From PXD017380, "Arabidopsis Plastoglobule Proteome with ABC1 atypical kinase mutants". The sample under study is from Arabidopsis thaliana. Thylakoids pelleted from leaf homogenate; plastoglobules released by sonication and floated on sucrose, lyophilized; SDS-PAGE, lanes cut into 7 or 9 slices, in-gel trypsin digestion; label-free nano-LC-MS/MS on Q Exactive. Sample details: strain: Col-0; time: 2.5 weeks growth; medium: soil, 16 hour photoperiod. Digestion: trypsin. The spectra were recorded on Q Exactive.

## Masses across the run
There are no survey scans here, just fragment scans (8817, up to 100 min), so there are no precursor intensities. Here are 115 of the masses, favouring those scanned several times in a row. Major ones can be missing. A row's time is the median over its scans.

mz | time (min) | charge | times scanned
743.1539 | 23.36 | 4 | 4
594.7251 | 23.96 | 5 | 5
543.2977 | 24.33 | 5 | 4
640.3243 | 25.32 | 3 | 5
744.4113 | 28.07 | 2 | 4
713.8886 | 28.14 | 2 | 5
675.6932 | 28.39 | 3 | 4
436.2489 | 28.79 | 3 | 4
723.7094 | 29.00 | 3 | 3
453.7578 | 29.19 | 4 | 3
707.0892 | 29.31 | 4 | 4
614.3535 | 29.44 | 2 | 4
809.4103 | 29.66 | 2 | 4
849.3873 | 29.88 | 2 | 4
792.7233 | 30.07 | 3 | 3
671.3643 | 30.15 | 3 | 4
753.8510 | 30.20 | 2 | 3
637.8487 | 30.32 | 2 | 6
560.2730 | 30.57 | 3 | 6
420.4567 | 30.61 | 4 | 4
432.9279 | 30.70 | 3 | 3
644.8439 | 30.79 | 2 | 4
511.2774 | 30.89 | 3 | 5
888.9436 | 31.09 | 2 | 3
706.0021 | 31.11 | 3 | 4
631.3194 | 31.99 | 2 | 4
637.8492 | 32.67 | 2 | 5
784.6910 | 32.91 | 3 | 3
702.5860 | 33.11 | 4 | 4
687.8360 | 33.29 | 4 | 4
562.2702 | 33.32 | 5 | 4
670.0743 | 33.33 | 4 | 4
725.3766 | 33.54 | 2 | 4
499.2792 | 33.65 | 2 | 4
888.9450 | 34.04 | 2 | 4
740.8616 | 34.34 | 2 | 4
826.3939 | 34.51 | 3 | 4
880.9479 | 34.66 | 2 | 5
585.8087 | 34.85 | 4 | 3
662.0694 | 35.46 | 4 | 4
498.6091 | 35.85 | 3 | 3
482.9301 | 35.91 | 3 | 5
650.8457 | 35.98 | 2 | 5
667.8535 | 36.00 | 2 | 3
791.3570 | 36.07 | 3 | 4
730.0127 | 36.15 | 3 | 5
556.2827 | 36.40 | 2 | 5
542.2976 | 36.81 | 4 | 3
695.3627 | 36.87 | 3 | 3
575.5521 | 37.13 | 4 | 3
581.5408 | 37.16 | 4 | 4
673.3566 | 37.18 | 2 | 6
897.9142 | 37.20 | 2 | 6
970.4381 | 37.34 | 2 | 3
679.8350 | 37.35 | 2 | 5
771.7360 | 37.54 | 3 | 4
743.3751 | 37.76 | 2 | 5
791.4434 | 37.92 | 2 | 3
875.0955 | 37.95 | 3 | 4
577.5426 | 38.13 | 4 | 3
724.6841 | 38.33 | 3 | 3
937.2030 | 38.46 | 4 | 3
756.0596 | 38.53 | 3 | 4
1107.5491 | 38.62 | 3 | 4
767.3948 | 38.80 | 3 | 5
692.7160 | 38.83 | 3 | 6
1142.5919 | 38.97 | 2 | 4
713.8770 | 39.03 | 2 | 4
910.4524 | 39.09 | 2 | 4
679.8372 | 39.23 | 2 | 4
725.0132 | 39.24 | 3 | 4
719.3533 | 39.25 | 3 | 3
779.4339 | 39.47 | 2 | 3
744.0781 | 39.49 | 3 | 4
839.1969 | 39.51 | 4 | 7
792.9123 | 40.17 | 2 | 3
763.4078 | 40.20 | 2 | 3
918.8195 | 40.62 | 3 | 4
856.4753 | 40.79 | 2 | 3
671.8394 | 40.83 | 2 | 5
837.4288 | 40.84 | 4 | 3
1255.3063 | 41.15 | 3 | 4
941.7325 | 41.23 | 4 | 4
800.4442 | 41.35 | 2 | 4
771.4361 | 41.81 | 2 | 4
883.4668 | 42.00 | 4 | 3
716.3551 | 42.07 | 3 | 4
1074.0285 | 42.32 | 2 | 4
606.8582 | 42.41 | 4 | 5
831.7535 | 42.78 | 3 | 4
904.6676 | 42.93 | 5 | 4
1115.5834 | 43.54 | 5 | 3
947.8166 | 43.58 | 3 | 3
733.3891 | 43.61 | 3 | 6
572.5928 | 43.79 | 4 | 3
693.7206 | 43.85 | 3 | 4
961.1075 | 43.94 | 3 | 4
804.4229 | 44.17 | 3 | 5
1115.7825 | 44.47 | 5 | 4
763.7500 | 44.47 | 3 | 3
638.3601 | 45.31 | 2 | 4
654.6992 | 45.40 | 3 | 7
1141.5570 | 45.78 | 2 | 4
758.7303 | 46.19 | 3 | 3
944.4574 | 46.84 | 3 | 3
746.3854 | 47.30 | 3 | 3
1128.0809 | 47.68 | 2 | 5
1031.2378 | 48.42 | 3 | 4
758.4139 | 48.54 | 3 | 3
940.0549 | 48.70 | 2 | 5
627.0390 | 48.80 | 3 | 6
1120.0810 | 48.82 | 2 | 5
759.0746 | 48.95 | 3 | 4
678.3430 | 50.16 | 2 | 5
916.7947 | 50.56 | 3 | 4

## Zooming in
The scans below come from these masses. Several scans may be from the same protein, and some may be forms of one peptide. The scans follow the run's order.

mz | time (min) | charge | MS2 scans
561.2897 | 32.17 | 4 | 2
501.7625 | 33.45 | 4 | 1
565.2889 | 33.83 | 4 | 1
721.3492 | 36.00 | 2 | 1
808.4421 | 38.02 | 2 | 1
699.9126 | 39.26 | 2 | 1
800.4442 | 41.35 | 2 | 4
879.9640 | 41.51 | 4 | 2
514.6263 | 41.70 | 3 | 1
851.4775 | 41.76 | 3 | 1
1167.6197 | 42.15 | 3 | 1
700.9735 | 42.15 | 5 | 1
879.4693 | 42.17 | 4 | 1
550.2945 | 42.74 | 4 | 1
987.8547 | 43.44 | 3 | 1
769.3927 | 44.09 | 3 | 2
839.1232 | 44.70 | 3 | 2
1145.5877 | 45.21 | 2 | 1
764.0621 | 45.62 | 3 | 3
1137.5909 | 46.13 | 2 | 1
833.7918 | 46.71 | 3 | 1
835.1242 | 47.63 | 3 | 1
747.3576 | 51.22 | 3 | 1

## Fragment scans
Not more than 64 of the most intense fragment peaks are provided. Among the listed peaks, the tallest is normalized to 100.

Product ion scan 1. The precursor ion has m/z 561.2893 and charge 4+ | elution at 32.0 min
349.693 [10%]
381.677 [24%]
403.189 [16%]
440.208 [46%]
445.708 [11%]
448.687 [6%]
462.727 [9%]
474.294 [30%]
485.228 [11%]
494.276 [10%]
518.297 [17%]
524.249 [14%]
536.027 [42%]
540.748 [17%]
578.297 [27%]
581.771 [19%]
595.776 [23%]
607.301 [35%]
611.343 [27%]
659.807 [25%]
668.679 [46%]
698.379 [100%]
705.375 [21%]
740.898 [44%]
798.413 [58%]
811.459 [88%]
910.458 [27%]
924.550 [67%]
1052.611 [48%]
Peak identities: 611.343 y4 | 698.379 y5 +S | 349.693 y5++ | 811.459 y6 +I | 924.550 y7 +L | 1052.611 y8 +Q | 705.375 y11++ +GYH | 740.898 y12++ +A | 494.276 y12+++ | 798.413 y13++ +D | 578.297 y14+++ +H | 910.458 y15++ +S | 607.301 y15+++ | 668.679 y17+++ +AI | 536.027 y18++++ +H | 381.677 b7++ | 445.708 b9++ +AG | 595.776 b11++ +YH | 659.807 b12++ +Q | 440.208 b12+++ | 518.297 y8-NH3++
Best match: THAISHDAGYHQLISHWLR [0.99]
From: Lipoxygenase 2, chloroplastic (LOX2, P38418)

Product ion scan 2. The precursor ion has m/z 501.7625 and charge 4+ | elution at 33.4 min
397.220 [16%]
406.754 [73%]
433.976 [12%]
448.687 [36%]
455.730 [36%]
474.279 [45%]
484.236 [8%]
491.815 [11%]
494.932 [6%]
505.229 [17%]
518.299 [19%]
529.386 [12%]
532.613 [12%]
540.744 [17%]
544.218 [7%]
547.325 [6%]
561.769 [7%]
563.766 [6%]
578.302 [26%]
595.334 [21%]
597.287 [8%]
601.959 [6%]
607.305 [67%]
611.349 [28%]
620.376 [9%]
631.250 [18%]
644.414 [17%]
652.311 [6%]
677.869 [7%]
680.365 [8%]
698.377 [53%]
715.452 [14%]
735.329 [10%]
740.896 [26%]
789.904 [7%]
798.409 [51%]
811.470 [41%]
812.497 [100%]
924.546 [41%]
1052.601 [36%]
Against scan 1, the neutral mass is about 238.11 Da lighter. Shared peaks include that scan's y5, y6, y7, y8, y12++, y13++, y14+++ and y15+++. Shifted by that mass, divided by the ion's charge: that scan's b12++ to 540.744 (b10++ here).
Peak identities: 474.279 y3 +WLR | 611.349 y4 +H | 698.377 y5 +S | 811.470 y6 +I | 924.546 y7 +L | 1052.601 y8 +Q | 595.334 y9++ +H | 397.220 y9+++ | 740.896 y12++ +AGY | 798.409 y13++ +D | 532.613 y13+++ | 578.302 y14+++ +H | 433.976 y14++++ | 607.305 y15+++ +S | 455.730 y15++++ | 652.311 b7 | 540.744 b10++ +YHQ | 597.287 b11++ +L | 680.365 y5-H2O | 518.299 y8-NH3++ | 789.904 y13-NH3++
Best match: AISHDAGYHQLISHWLR [0.99]
From: Lipoxygenase 2, chloroplastic (LOX2, P38418)

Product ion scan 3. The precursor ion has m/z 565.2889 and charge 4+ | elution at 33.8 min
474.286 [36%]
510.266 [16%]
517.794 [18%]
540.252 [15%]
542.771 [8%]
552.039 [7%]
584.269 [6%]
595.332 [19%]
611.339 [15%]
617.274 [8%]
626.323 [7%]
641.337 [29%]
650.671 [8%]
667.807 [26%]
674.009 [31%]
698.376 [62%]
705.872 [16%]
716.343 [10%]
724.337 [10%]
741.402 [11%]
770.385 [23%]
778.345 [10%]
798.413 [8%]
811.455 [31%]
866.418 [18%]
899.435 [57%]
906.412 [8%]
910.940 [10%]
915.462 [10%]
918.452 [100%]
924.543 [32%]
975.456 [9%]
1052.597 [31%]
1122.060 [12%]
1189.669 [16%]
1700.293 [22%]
Against scan 1, this peptide measures about 16.00 Da heavier. Recurring here: that scan's y4, y5, y6, y7, y8 and y13++. Shifted by that mass, divided by the ion's charge: scan 1's b12++ to 667.807, y15++ to 918.452, y17+++ to 674.009.
Peak identities: 474.286 y3 +WLR | 611.339 y4 +H | 698.376 y5 +S | 811.455 y6 +I | 924.543 y7 +L | 1052.597 y8 +Q | 1189.669 y9 +H | 595.332 y9++ | 798.413 y13++ | 918.452 y15++ +SH[+15.9949] | 674.009 y17+++ +AI | 510.266 b5 | 778.345 b7 +H[+15.9949]D | 906.412 b9 +AG | 667.807 b12++ +YHQ | 724.337 b13++ +L | 517.794 y8-H2O++ | 866.418 y14-NH3++
Best match: THAISH[+15.9949]DAGYHQLISHWLR [0.85]
From: Lipoxygenase 2, chloroplastic (LOX2, P38418)

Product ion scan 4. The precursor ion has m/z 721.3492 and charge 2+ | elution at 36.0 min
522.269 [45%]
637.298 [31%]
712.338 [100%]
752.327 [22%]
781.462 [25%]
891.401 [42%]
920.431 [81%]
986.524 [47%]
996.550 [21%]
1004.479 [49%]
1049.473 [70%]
Peak identities: 522.269 y4 | 637.298 y5 +D | 752.327 y6 +D | 920.431 b7 | 1049.473 b8 +E | 891.401 y7-NH3 | 1004.479 y8-NH3 | 712.338 precursor-H2O++
Best match: FSWLRDDEFAR [0.90]
From: Lipoxygenase 2, chloroplastic (LOX2, P38418)

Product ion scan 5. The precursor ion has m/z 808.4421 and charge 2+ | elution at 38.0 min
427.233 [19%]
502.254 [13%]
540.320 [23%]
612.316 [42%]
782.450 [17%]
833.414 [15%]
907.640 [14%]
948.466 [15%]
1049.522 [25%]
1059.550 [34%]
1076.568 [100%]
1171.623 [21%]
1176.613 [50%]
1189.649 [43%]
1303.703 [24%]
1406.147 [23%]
Peak identities: 1076.568 y9 | 1189.649 y10 +L | 1303.703 y11 +N | 427.233 b4 | 540.320 b5 +L | 782.450 y7-H2O | 1059.550 y9-NH3
Best match: AIQNLFEEGIQLP[+15.9949]K [0.35]
From: Lipoxygenase 2, chloroplastic (LOX2, P38418), if the peptide is right

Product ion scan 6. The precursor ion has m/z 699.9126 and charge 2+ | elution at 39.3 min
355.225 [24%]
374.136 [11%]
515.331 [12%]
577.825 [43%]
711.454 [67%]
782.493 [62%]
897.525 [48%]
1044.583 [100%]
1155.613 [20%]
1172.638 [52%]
Peak identities: 515.331 y4 | 711.454 y6 +PV | 782.493 y7 +A | 897.525 y8 +D | 1044.583 y9 +F | 1172.638 y10 +Q | 1155.613 y10-NH3 | 577.825 y10-H2O++
Best match: ILQFDAPVLINR [0.99]
From: Lipoxygenase 2, chloroplastic (LOX2, P38418)

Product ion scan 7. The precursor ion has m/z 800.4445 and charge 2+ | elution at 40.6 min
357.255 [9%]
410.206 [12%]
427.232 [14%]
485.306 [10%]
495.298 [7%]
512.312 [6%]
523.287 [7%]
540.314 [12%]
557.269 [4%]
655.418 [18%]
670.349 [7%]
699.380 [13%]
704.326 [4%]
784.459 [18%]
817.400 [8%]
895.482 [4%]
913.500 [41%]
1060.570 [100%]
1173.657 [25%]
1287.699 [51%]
Peak identities: 357.255 y3 +LPK | 485.306 y4 +Q | 655.418 y6 +GI | 784.459 y7 +E | 913.500 y8 +E | 1060.570 y9 +F | 1173.657 y10 +L | 1287.699 y11 +N | 427.232 b4 | 540.314 b5 +L | 895.482 y8-H2O | 699.380 y12-H2O++ | 410.206 b4-NH3 | 523.287 b5-NH3 | 670.349 b6-NH3
Best match: AIQNLFEEGIQLPK [0.99]
From: Lipoxygenase 2, chloroplastic (LOX2, P38418)

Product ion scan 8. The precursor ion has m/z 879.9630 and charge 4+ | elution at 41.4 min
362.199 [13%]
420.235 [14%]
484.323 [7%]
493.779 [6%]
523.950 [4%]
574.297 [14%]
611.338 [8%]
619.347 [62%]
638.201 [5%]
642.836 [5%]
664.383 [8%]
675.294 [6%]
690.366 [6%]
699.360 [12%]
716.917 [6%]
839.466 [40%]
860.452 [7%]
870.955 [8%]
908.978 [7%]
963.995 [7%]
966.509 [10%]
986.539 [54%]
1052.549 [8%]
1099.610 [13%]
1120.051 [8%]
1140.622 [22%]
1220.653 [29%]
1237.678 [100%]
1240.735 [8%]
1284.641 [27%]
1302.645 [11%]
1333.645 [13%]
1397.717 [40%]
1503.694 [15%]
Peak identities: 574.297 y4 | 1140.622 y9 | 1237.678 y10 +P | 619.347 y10++ | 1397.717 y11 +C[+57.0215] | 699.360 y11++ | 870.955 y14++ +ELT | 1052.549 y27+++ | 1220.653 y10-NH3 | 664.383 PPNINK internal
Best match: TLFFLSDDSTLRPVAIELTC[+57.0215]PPNINKPQW[+15.9949]K [0.30] or TLFFLSDDSTLRPVAIELTC[+57.0215]PPNINKP[+15.9949]QWK [0.05]
From: Lipoxygenase 2, chloroplastic (LOX2, P38418), if the peptide is right

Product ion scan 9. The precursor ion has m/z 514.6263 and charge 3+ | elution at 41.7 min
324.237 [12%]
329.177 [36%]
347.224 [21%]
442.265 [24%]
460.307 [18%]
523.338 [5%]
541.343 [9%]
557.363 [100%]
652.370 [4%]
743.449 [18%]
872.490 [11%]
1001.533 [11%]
Peak identities: 347.224 y3 +ISK | 460.307 y4 +L | 557.363 y5 +P | 743.449 y6 +W | 872.490 y7 +E | 1001.533 y8 +E | 329.177 b3 +SIQ | 442.265 b4 +L | 541.343 b5 +V | 652.370 b6-H2O
Best match: SIQLVEEWPLISK [0.99]
From: Lipoxygenase 2, chloroplastic (LOX2, P38418)

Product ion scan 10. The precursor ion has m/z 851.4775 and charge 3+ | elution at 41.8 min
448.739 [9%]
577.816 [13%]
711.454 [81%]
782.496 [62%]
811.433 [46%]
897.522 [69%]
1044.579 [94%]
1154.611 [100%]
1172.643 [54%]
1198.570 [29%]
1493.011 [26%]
Relative to scan 6, the neutral mass is about 1153.60 Da heavier. The peaks in common include that scan's y6, y7, y8, y9 and y10.
Peak identities: 711.454 y6 | 782.496 y7 +A | 897.522 y8 +D | 1044.579 y9 +F | 1172.643 y10 +Q | 1154.611 b11 | 577.816 b11++
Best match: IIKALGEAQDDILQFDAPVLINR [0.90]
From: Lipoxygenase 2, chloroplastic (LOX2, P38418)

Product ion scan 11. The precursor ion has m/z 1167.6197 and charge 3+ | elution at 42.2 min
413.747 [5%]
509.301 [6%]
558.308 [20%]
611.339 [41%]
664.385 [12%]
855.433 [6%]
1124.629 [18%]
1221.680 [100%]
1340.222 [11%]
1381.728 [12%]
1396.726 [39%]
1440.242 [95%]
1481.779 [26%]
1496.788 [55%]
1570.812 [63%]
Peak identities: 558.308 y4 | 1124.629 y9 | 1221.680 y10 +P | 611.339 y10++ | 1381.728 y11 +C[+57.0215] | 1440.242 y25++ | 1496.788 y26++ +L | 1396.726 b12 | 664.385 PPNINK internal
Best match: TLFFLSDDSTLRPVAIELTC[+57.0215]PPNINKPQWK [0.60]
From: Lipoxygenase 2, chloroplastic (LOX2, P38418), if the peptide is right

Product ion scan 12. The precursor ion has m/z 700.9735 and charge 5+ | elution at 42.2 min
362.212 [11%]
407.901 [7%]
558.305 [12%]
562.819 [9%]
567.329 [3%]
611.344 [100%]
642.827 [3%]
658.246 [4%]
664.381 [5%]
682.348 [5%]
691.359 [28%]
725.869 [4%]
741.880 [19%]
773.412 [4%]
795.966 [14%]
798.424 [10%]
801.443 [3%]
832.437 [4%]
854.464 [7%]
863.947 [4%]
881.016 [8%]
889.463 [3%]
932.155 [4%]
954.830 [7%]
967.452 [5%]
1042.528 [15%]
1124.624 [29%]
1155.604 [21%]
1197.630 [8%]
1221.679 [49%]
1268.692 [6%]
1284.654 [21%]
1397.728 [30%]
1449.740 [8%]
Peak identities: 558.305 y4 | 1124.624 y9 | 562.819 y9++ | 1221.679 y10 +P | 611.344 y10++ | 407.901 y10+++ | 691.359 y11++ +C[+57.0215] | 741.880 y12++ +T | 798.424 y13++ +L | 362.212 b3 +TLF | 832.437 b15++ | 567.329 PNINK internal | 664.381 PPNINK internal
Best match: TLFFLSDDSTLRPVAIELTC[+57.0215]PPNINKPQWK [0.90]
From: Lipoxygenase 2, chloroplastic (LOX2, P38418)

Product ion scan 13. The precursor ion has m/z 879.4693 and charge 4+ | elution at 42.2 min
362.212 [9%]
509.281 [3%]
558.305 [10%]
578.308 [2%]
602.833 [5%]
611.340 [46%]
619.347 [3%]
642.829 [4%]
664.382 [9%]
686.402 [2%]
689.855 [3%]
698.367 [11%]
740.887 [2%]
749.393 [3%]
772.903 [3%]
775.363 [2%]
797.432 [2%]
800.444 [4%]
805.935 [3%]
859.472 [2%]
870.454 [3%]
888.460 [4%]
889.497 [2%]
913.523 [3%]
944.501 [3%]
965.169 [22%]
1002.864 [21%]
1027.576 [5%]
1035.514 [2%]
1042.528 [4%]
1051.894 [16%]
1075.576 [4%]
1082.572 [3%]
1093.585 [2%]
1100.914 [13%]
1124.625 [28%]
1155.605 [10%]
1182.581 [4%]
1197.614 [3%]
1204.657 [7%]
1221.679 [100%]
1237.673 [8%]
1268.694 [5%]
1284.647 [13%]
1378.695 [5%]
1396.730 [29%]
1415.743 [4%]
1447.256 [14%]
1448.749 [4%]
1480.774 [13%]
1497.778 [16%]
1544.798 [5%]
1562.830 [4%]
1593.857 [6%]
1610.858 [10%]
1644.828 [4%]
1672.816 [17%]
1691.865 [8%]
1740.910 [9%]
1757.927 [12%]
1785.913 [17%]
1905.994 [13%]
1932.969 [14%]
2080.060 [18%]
Compared with scan 12, the neutral mass is about 14.02 Da heavier. Shared peaks include scan 12's b3, y4, y9, y10 and y10++. Shifted by that mass, divided by the ion's charge: that scan's y11++ to 698.367.
Peak identities: 558.305 y4 | 686.402 y5 +K | 800.444 y6 +N | 913.523 y7 +I | 1027.576 y8 +N | 1124.625 y9 +P | 1221.679 y10 +P | 611.340 y10++ | 698.367 y11++ +C[+71.0371] | 859.472 y22+++ | 1447.256 y25++ +SDD | 965.169 y25+++ | 1002.864 y26+++ +L | 1051.894 y27+++ +F | 1100.914 y28+++ +F | 362.212 b3 +TLF | 509.281 b4 +F | 1396.730 b12 | 1905.994 b17 | 1204.657 y10-NH3 | 602.833 y10-NH3++ | 1378.695 b12-H2O | 689.855 b12-H2O++ | 944.501 b17-H2O++ | 1757.927 precursor++ | 664.382 PPNINK internal
Best match: TLFFLSDDSTLRPVAIELTC[+71.0371]PPNINKPQWK [0.90]
From: Lipoxygenase 2, chloroplastic (LOX2, P38418)

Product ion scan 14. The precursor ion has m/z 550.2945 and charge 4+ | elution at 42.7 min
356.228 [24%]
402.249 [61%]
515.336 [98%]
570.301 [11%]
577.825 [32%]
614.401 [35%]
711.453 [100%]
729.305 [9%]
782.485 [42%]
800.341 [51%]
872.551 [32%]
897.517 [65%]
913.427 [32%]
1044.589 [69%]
Relative to scan 10, this peptide measures about 354.26 Da lighter. Recurring here: that scan's y6, y7, y8 and y9. Shifted by that mass: scan 10's b11 to 800.341 (b8 here).
Peak identities: 402.249 y3 +INR | 515.336 y4 +L | 614.401 y5 +V | 711.453 y6 +P | 356.228 y6++ | 782.485 y7 +A | 897.517 y8 +D | 1044.589 y9 +F | 800.341 b8 | 913.427 b9 +I | 577.825 y10-H2O++
Best match: ALGEAQDDILQFDAPVLINR [0.90]
From: Lipoxygenase 2, chloroplastic (LOX2, P38418)

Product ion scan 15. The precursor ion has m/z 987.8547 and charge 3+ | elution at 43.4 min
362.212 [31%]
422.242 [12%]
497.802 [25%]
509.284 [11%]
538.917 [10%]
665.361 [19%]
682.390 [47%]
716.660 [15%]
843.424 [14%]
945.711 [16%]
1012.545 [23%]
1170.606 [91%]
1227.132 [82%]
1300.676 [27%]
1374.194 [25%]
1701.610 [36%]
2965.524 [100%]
Against scan 13, this peptide measures about 553.31 Da lighter. Shared peaks include scan 13's b3 and b4. Shifted by that mass, divided by the ion's charge: scan 13's y25++ to 1170.606 (y21++ here).
Peak identities: 682.390 y6 | 1170.606 y21++ | 1227.132 y22++ +L | 1300.676 y23++ +F | 1374.194 y24++ +F | 362.212 b3 +TLF | 509.284 b4 +F | 665.361 y6-NH3 | 422.242 PPNI internal
Best match: TLFFLSDDSTLRPVAIELTC[+57.0215]PPNINK [0.60]
From: Lipoxygenase 2, chloroplastic (LOX2, P38418), if the peptide is right

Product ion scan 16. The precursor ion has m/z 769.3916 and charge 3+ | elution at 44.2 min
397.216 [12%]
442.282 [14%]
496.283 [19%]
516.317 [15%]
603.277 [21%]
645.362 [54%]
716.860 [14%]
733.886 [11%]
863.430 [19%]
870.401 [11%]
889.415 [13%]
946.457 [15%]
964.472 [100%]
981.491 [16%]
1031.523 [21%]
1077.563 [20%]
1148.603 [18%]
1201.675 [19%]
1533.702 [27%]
Peak identities: 516.317 y4 | 645.362 y5 +E | 863.430 y6 +W[+31.9898] | 964.472 y7 +T | 1077.563 y8 +I | 397.216 b4 | 496.283 b5 +V | 946.457 y7-H2O | 603.277 PAVYGD internal
Best match: LDPAVYGDPTSLITW[+31.9898]EIVER [0.40]
From: Lipoxygenase 2, chloroplastic (LOX2, P38418), if the peptide is right

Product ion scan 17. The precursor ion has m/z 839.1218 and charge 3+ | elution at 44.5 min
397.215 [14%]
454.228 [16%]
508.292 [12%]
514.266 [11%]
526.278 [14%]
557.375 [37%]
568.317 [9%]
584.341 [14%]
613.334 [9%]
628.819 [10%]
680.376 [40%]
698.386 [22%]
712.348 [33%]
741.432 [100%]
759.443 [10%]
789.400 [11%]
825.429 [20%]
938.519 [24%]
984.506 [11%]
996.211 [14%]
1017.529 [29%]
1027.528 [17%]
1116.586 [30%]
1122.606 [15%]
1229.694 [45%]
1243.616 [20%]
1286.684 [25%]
Peak identities: 557.375 y5 | 759.443 y6 +W[+15.9949] | 1017.529 y8 +EE | 1116.586 y9 +V | 1229.694 y10 +L | 584.341 b6 | 698.386 b7 +N | 1286.684 b12 | 741.432 y6-H2O | 397.215 b4-NH3 | 454.228 b5-NH3 | 680.376 b7-H2O | 1027.528 b10-H2O
Best match: QTLAGLNPYSIQLVEEW[+15.9949]PLISK [0.40]
From: Lipoxygenase 2, chloroplastic (LOX2, P38418), if the peptide is right

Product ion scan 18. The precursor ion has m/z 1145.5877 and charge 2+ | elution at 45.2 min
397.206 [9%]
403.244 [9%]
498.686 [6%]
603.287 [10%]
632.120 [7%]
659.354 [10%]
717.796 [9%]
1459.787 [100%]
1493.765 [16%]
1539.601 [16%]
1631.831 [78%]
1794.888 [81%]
Peak identities: 1459.787 y12 | 1631.831 y14 +GD | 1794.888 y15 +Y | 397.206 b4
Best match: LDPAVYGDPTSLITW[+15.9949]EIVER [0.30] or LDPAVYGDP[+15.9949]TSLITWEIVER [0.05]
From: Lipoxygenase 2, chloroplastic (LOX2, P38418), if the peptide is right

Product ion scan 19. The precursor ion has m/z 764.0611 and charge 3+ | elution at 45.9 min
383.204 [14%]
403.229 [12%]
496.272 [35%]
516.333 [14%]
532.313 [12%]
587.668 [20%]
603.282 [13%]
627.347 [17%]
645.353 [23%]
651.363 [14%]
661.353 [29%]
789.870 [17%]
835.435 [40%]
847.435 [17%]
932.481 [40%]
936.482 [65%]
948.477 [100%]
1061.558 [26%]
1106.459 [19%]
Peak identities: 403.229 y3 +VER | 645.353 y5 +EI | 847.435 y6 +W[+15.9949] | 948.477 y7 +T | 1061.558 y8 +I | 496.272 b5 | 627.347 y5-H2O
Best match: LDPAVYGDPTSLITW[+15.9949]EIVER [0.40]
From: Lipoxygenase 2, chloroplastic (LOX2, P38418), if the peptide is right

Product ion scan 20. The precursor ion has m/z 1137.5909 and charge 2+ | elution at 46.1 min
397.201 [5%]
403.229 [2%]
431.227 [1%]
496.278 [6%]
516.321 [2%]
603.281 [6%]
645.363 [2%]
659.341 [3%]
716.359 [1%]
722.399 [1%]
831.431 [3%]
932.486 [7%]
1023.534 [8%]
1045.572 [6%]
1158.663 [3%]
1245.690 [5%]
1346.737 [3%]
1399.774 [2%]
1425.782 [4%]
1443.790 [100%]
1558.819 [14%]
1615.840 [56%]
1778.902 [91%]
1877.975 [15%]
Peak identities: 403.229 y3 +VER | 516.321 y4 +I | 645.363 y5 +E | 831.431 y6 +W | 932.486 y7 +T | 1045.572 y8 +I | 1158.663 y9 +L | 1245.690 y10 +S | 1346.737 y11 +T | 1443.790 y12 +P | 722.399 y12++ | 1558.819 y13 +D | 1615.840 y14 +G | 1778.902 y15 +Y | 1877.975 y16 +V | 1023.534 y18++ +PA | 496.278 b5 | 659.341 b6 +Y | 716.359 b7 +G | 1425.782 y12-H2O | 431.227 PAVY internal | 603.281 PAVYGD internal
Best match: LDPAVYGDPTSLITWEIVER [0.99]
From: Lipoxygenase 2, chloroplastic (LOX2, P38418)

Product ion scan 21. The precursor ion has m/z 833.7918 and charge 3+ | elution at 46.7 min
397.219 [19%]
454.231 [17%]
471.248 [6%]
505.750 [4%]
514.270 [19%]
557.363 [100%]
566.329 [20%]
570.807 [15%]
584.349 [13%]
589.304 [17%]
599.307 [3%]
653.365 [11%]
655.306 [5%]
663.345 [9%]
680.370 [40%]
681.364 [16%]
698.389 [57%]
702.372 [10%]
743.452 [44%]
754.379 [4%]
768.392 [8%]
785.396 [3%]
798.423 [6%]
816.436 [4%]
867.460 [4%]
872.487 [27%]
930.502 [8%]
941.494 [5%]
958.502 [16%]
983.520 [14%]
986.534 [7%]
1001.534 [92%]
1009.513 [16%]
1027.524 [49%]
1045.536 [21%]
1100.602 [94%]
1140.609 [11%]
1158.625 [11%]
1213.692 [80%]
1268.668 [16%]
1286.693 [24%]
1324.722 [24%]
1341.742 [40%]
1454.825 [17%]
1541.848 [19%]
Relative to scan 9, the neutral mass is about 957.50 Da heavier. Recurring here: scan 9's y5, y6, y7 and y8. Moved by the same mass: that scan's b3 to 1286.693 (b12 here).
Peak identities: 557.363 y5 | 743.452 y6 +W | 872.487 y7 +E | 1001.534 y8 +E | 1100.602 y9 +V | 1213.692 y10 +L | 1341.742 y11 +Q | 1454.825 y12 +I | 1541.848 y13 +S | 471.248 b5 | 584.349 b6 +L | 698.389 b7 +N | 958.502 b9 +PY | 1045.536 b10 +S | 1158.625 b11 +I | 1286.693 b12 +Q | 983.520 y8-H2O | 1324.722 y11-NH3 | 454.231 b5-NH3 | 566.329 b6-H2O | 680.370 b7-H2O | 681.364 b7-NH3 | 1027.524 b10-H2O | 1140.609 b11-H2O | 1268.668 b12-H2O | 930.502 a9 | 589.304 PYSIQ internal
Best match: QTLAGLNPYSIQLVEEWPLISK [0.99]
From: Lipoxygenase 2, chloroplastic (LOX2, P38418)

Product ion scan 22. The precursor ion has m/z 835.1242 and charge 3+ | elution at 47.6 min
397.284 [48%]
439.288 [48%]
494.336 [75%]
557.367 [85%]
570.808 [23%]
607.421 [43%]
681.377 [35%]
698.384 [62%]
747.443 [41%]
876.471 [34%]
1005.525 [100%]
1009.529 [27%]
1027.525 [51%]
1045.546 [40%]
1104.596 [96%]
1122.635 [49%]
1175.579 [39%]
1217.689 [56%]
Peak identities: 557.367 y5 | 747.443 y6 +W[+3.9949] | 1005.525 y8 +EE | 1104.596 y9 +V | 1217.689 y10 +L | 698.384 b7 | 1045.546 b10 +PYS | 1027.525 b10-H2O
Best match: QTLAGLNPYSIQLVEEW[+3.9949]PLISK [0.40]
From: Lipoxygenase 2, chloroplastic (LOX2, P38418), if the peptide is right

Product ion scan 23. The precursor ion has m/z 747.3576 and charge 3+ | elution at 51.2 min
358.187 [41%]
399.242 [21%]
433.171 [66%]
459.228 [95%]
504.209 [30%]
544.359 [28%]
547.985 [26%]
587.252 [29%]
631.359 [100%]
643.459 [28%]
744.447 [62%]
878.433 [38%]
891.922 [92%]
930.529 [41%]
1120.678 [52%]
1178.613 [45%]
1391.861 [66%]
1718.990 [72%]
Peak identities: 631.359 y5 | 744.447 y6 +L | 930.529 y7 +W | 459.228 b4 | 433.171 PGYD internal | 504.209 PGYDA internal
Best match: [-17.0265]-QVFTPGYDATSC[+57.0215]WLWNLAK [0.60]
From: Lipoxygenase 2, chloroplastic (LOX2, P38418), if the peptide is right

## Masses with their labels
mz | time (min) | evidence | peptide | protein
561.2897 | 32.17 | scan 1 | THAISHDAGYHQLISHWLR | LOX2
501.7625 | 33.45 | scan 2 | AISHDAGYHQLISHWLR | LOX2
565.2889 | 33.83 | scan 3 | THAISH[+15.9949]DAGYHQLISHWLR | LOX2
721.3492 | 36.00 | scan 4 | FSWLRDDEFAR | LOX2
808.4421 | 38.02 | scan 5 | AIQNLFEEGIQLP[+15.9949]K (only a guess) | LOX2, if the peptide is right
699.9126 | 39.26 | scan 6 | ILQFDAPVLINR | LOX2
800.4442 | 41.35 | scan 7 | AIQNLFEEGIQLPK | LOX2
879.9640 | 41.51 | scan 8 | TLFFLSDDSTLRPVAIELTC[+57.0215]PPNINKPQW[+15.9949]K (only a guess) | LOX2, if the peptide is right
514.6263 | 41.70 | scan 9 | SIQLVEEWPLISK | LOX2
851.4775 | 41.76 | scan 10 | IIKALGEAQDDILQFDAPVLINR | LOX2
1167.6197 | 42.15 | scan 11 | TLFFLSDDSTLRPVAIELTC[+57.0215]PPNINKPQWK (uncertain) | LOX2, if the peptide is right
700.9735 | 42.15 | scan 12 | TLFFLSDDSTLRPVAIELTC[+57.0215]PPNINKPQWK | LOX2
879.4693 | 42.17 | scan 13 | TLFFLSDDSTLRPVAIELTC[+71.0371]PPNINKPQWK | LOX2
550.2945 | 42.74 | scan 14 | ALGEAQDDILQFDAPVLINR | LOX2
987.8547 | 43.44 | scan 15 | TLFFLSDDSTLRPVAIELTC[+57.0215]PPNINK (uncertain) | LOX2, if the peptide is right
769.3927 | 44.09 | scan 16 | LDPAVYGDPTSLITW[+31.9898]EIVER (only a guess) | LOX2, if the peptide is right
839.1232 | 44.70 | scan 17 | QTLAGLNPYSIQLVEEW[+15.9949]PLISK (only a guess) | LOX2, if the peptide is right
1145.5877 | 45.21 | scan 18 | LDPAVYGDPTSLITW[+15.9949]EIVER (only a guess) | LOX2, if the peptide is right
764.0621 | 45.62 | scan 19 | LDPAVYGDPTSLITW[+15.9949]EIVER (only a guess) | LOX2, if the peptide is right
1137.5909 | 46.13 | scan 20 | LDPAVYGDPTSLITWEIVER | LOX2
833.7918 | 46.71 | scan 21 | QTLAGLNPYSIQLVEEWPLISK | LOX2
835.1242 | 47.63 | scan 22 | QTLAGLNPYSIQLVEEW[+3.9949]PLISK (only a guess) | LOX2, if the peptide is right
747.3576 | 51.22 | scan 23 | [-17.0265]-QVFTPGYDATSC[+57.0215]WLWNLAK (uncertain) | LOX2, if the peptide is right

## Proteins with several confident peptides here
- Scans 1, 2, 3, 4, 6, 7, 9, 10, 12, 13, 14, 20 and 21: 11 peptides of Lipoxygenase 2, chloroplastic (LOX2, P38418). These scans cover residues 343-356, 367-389, 392-444, 490-519 and 539-557 of its 896 residues. Scans 5, 8, 11, 15, 16, 17, 18, 19, 22 and 23 may belong here too.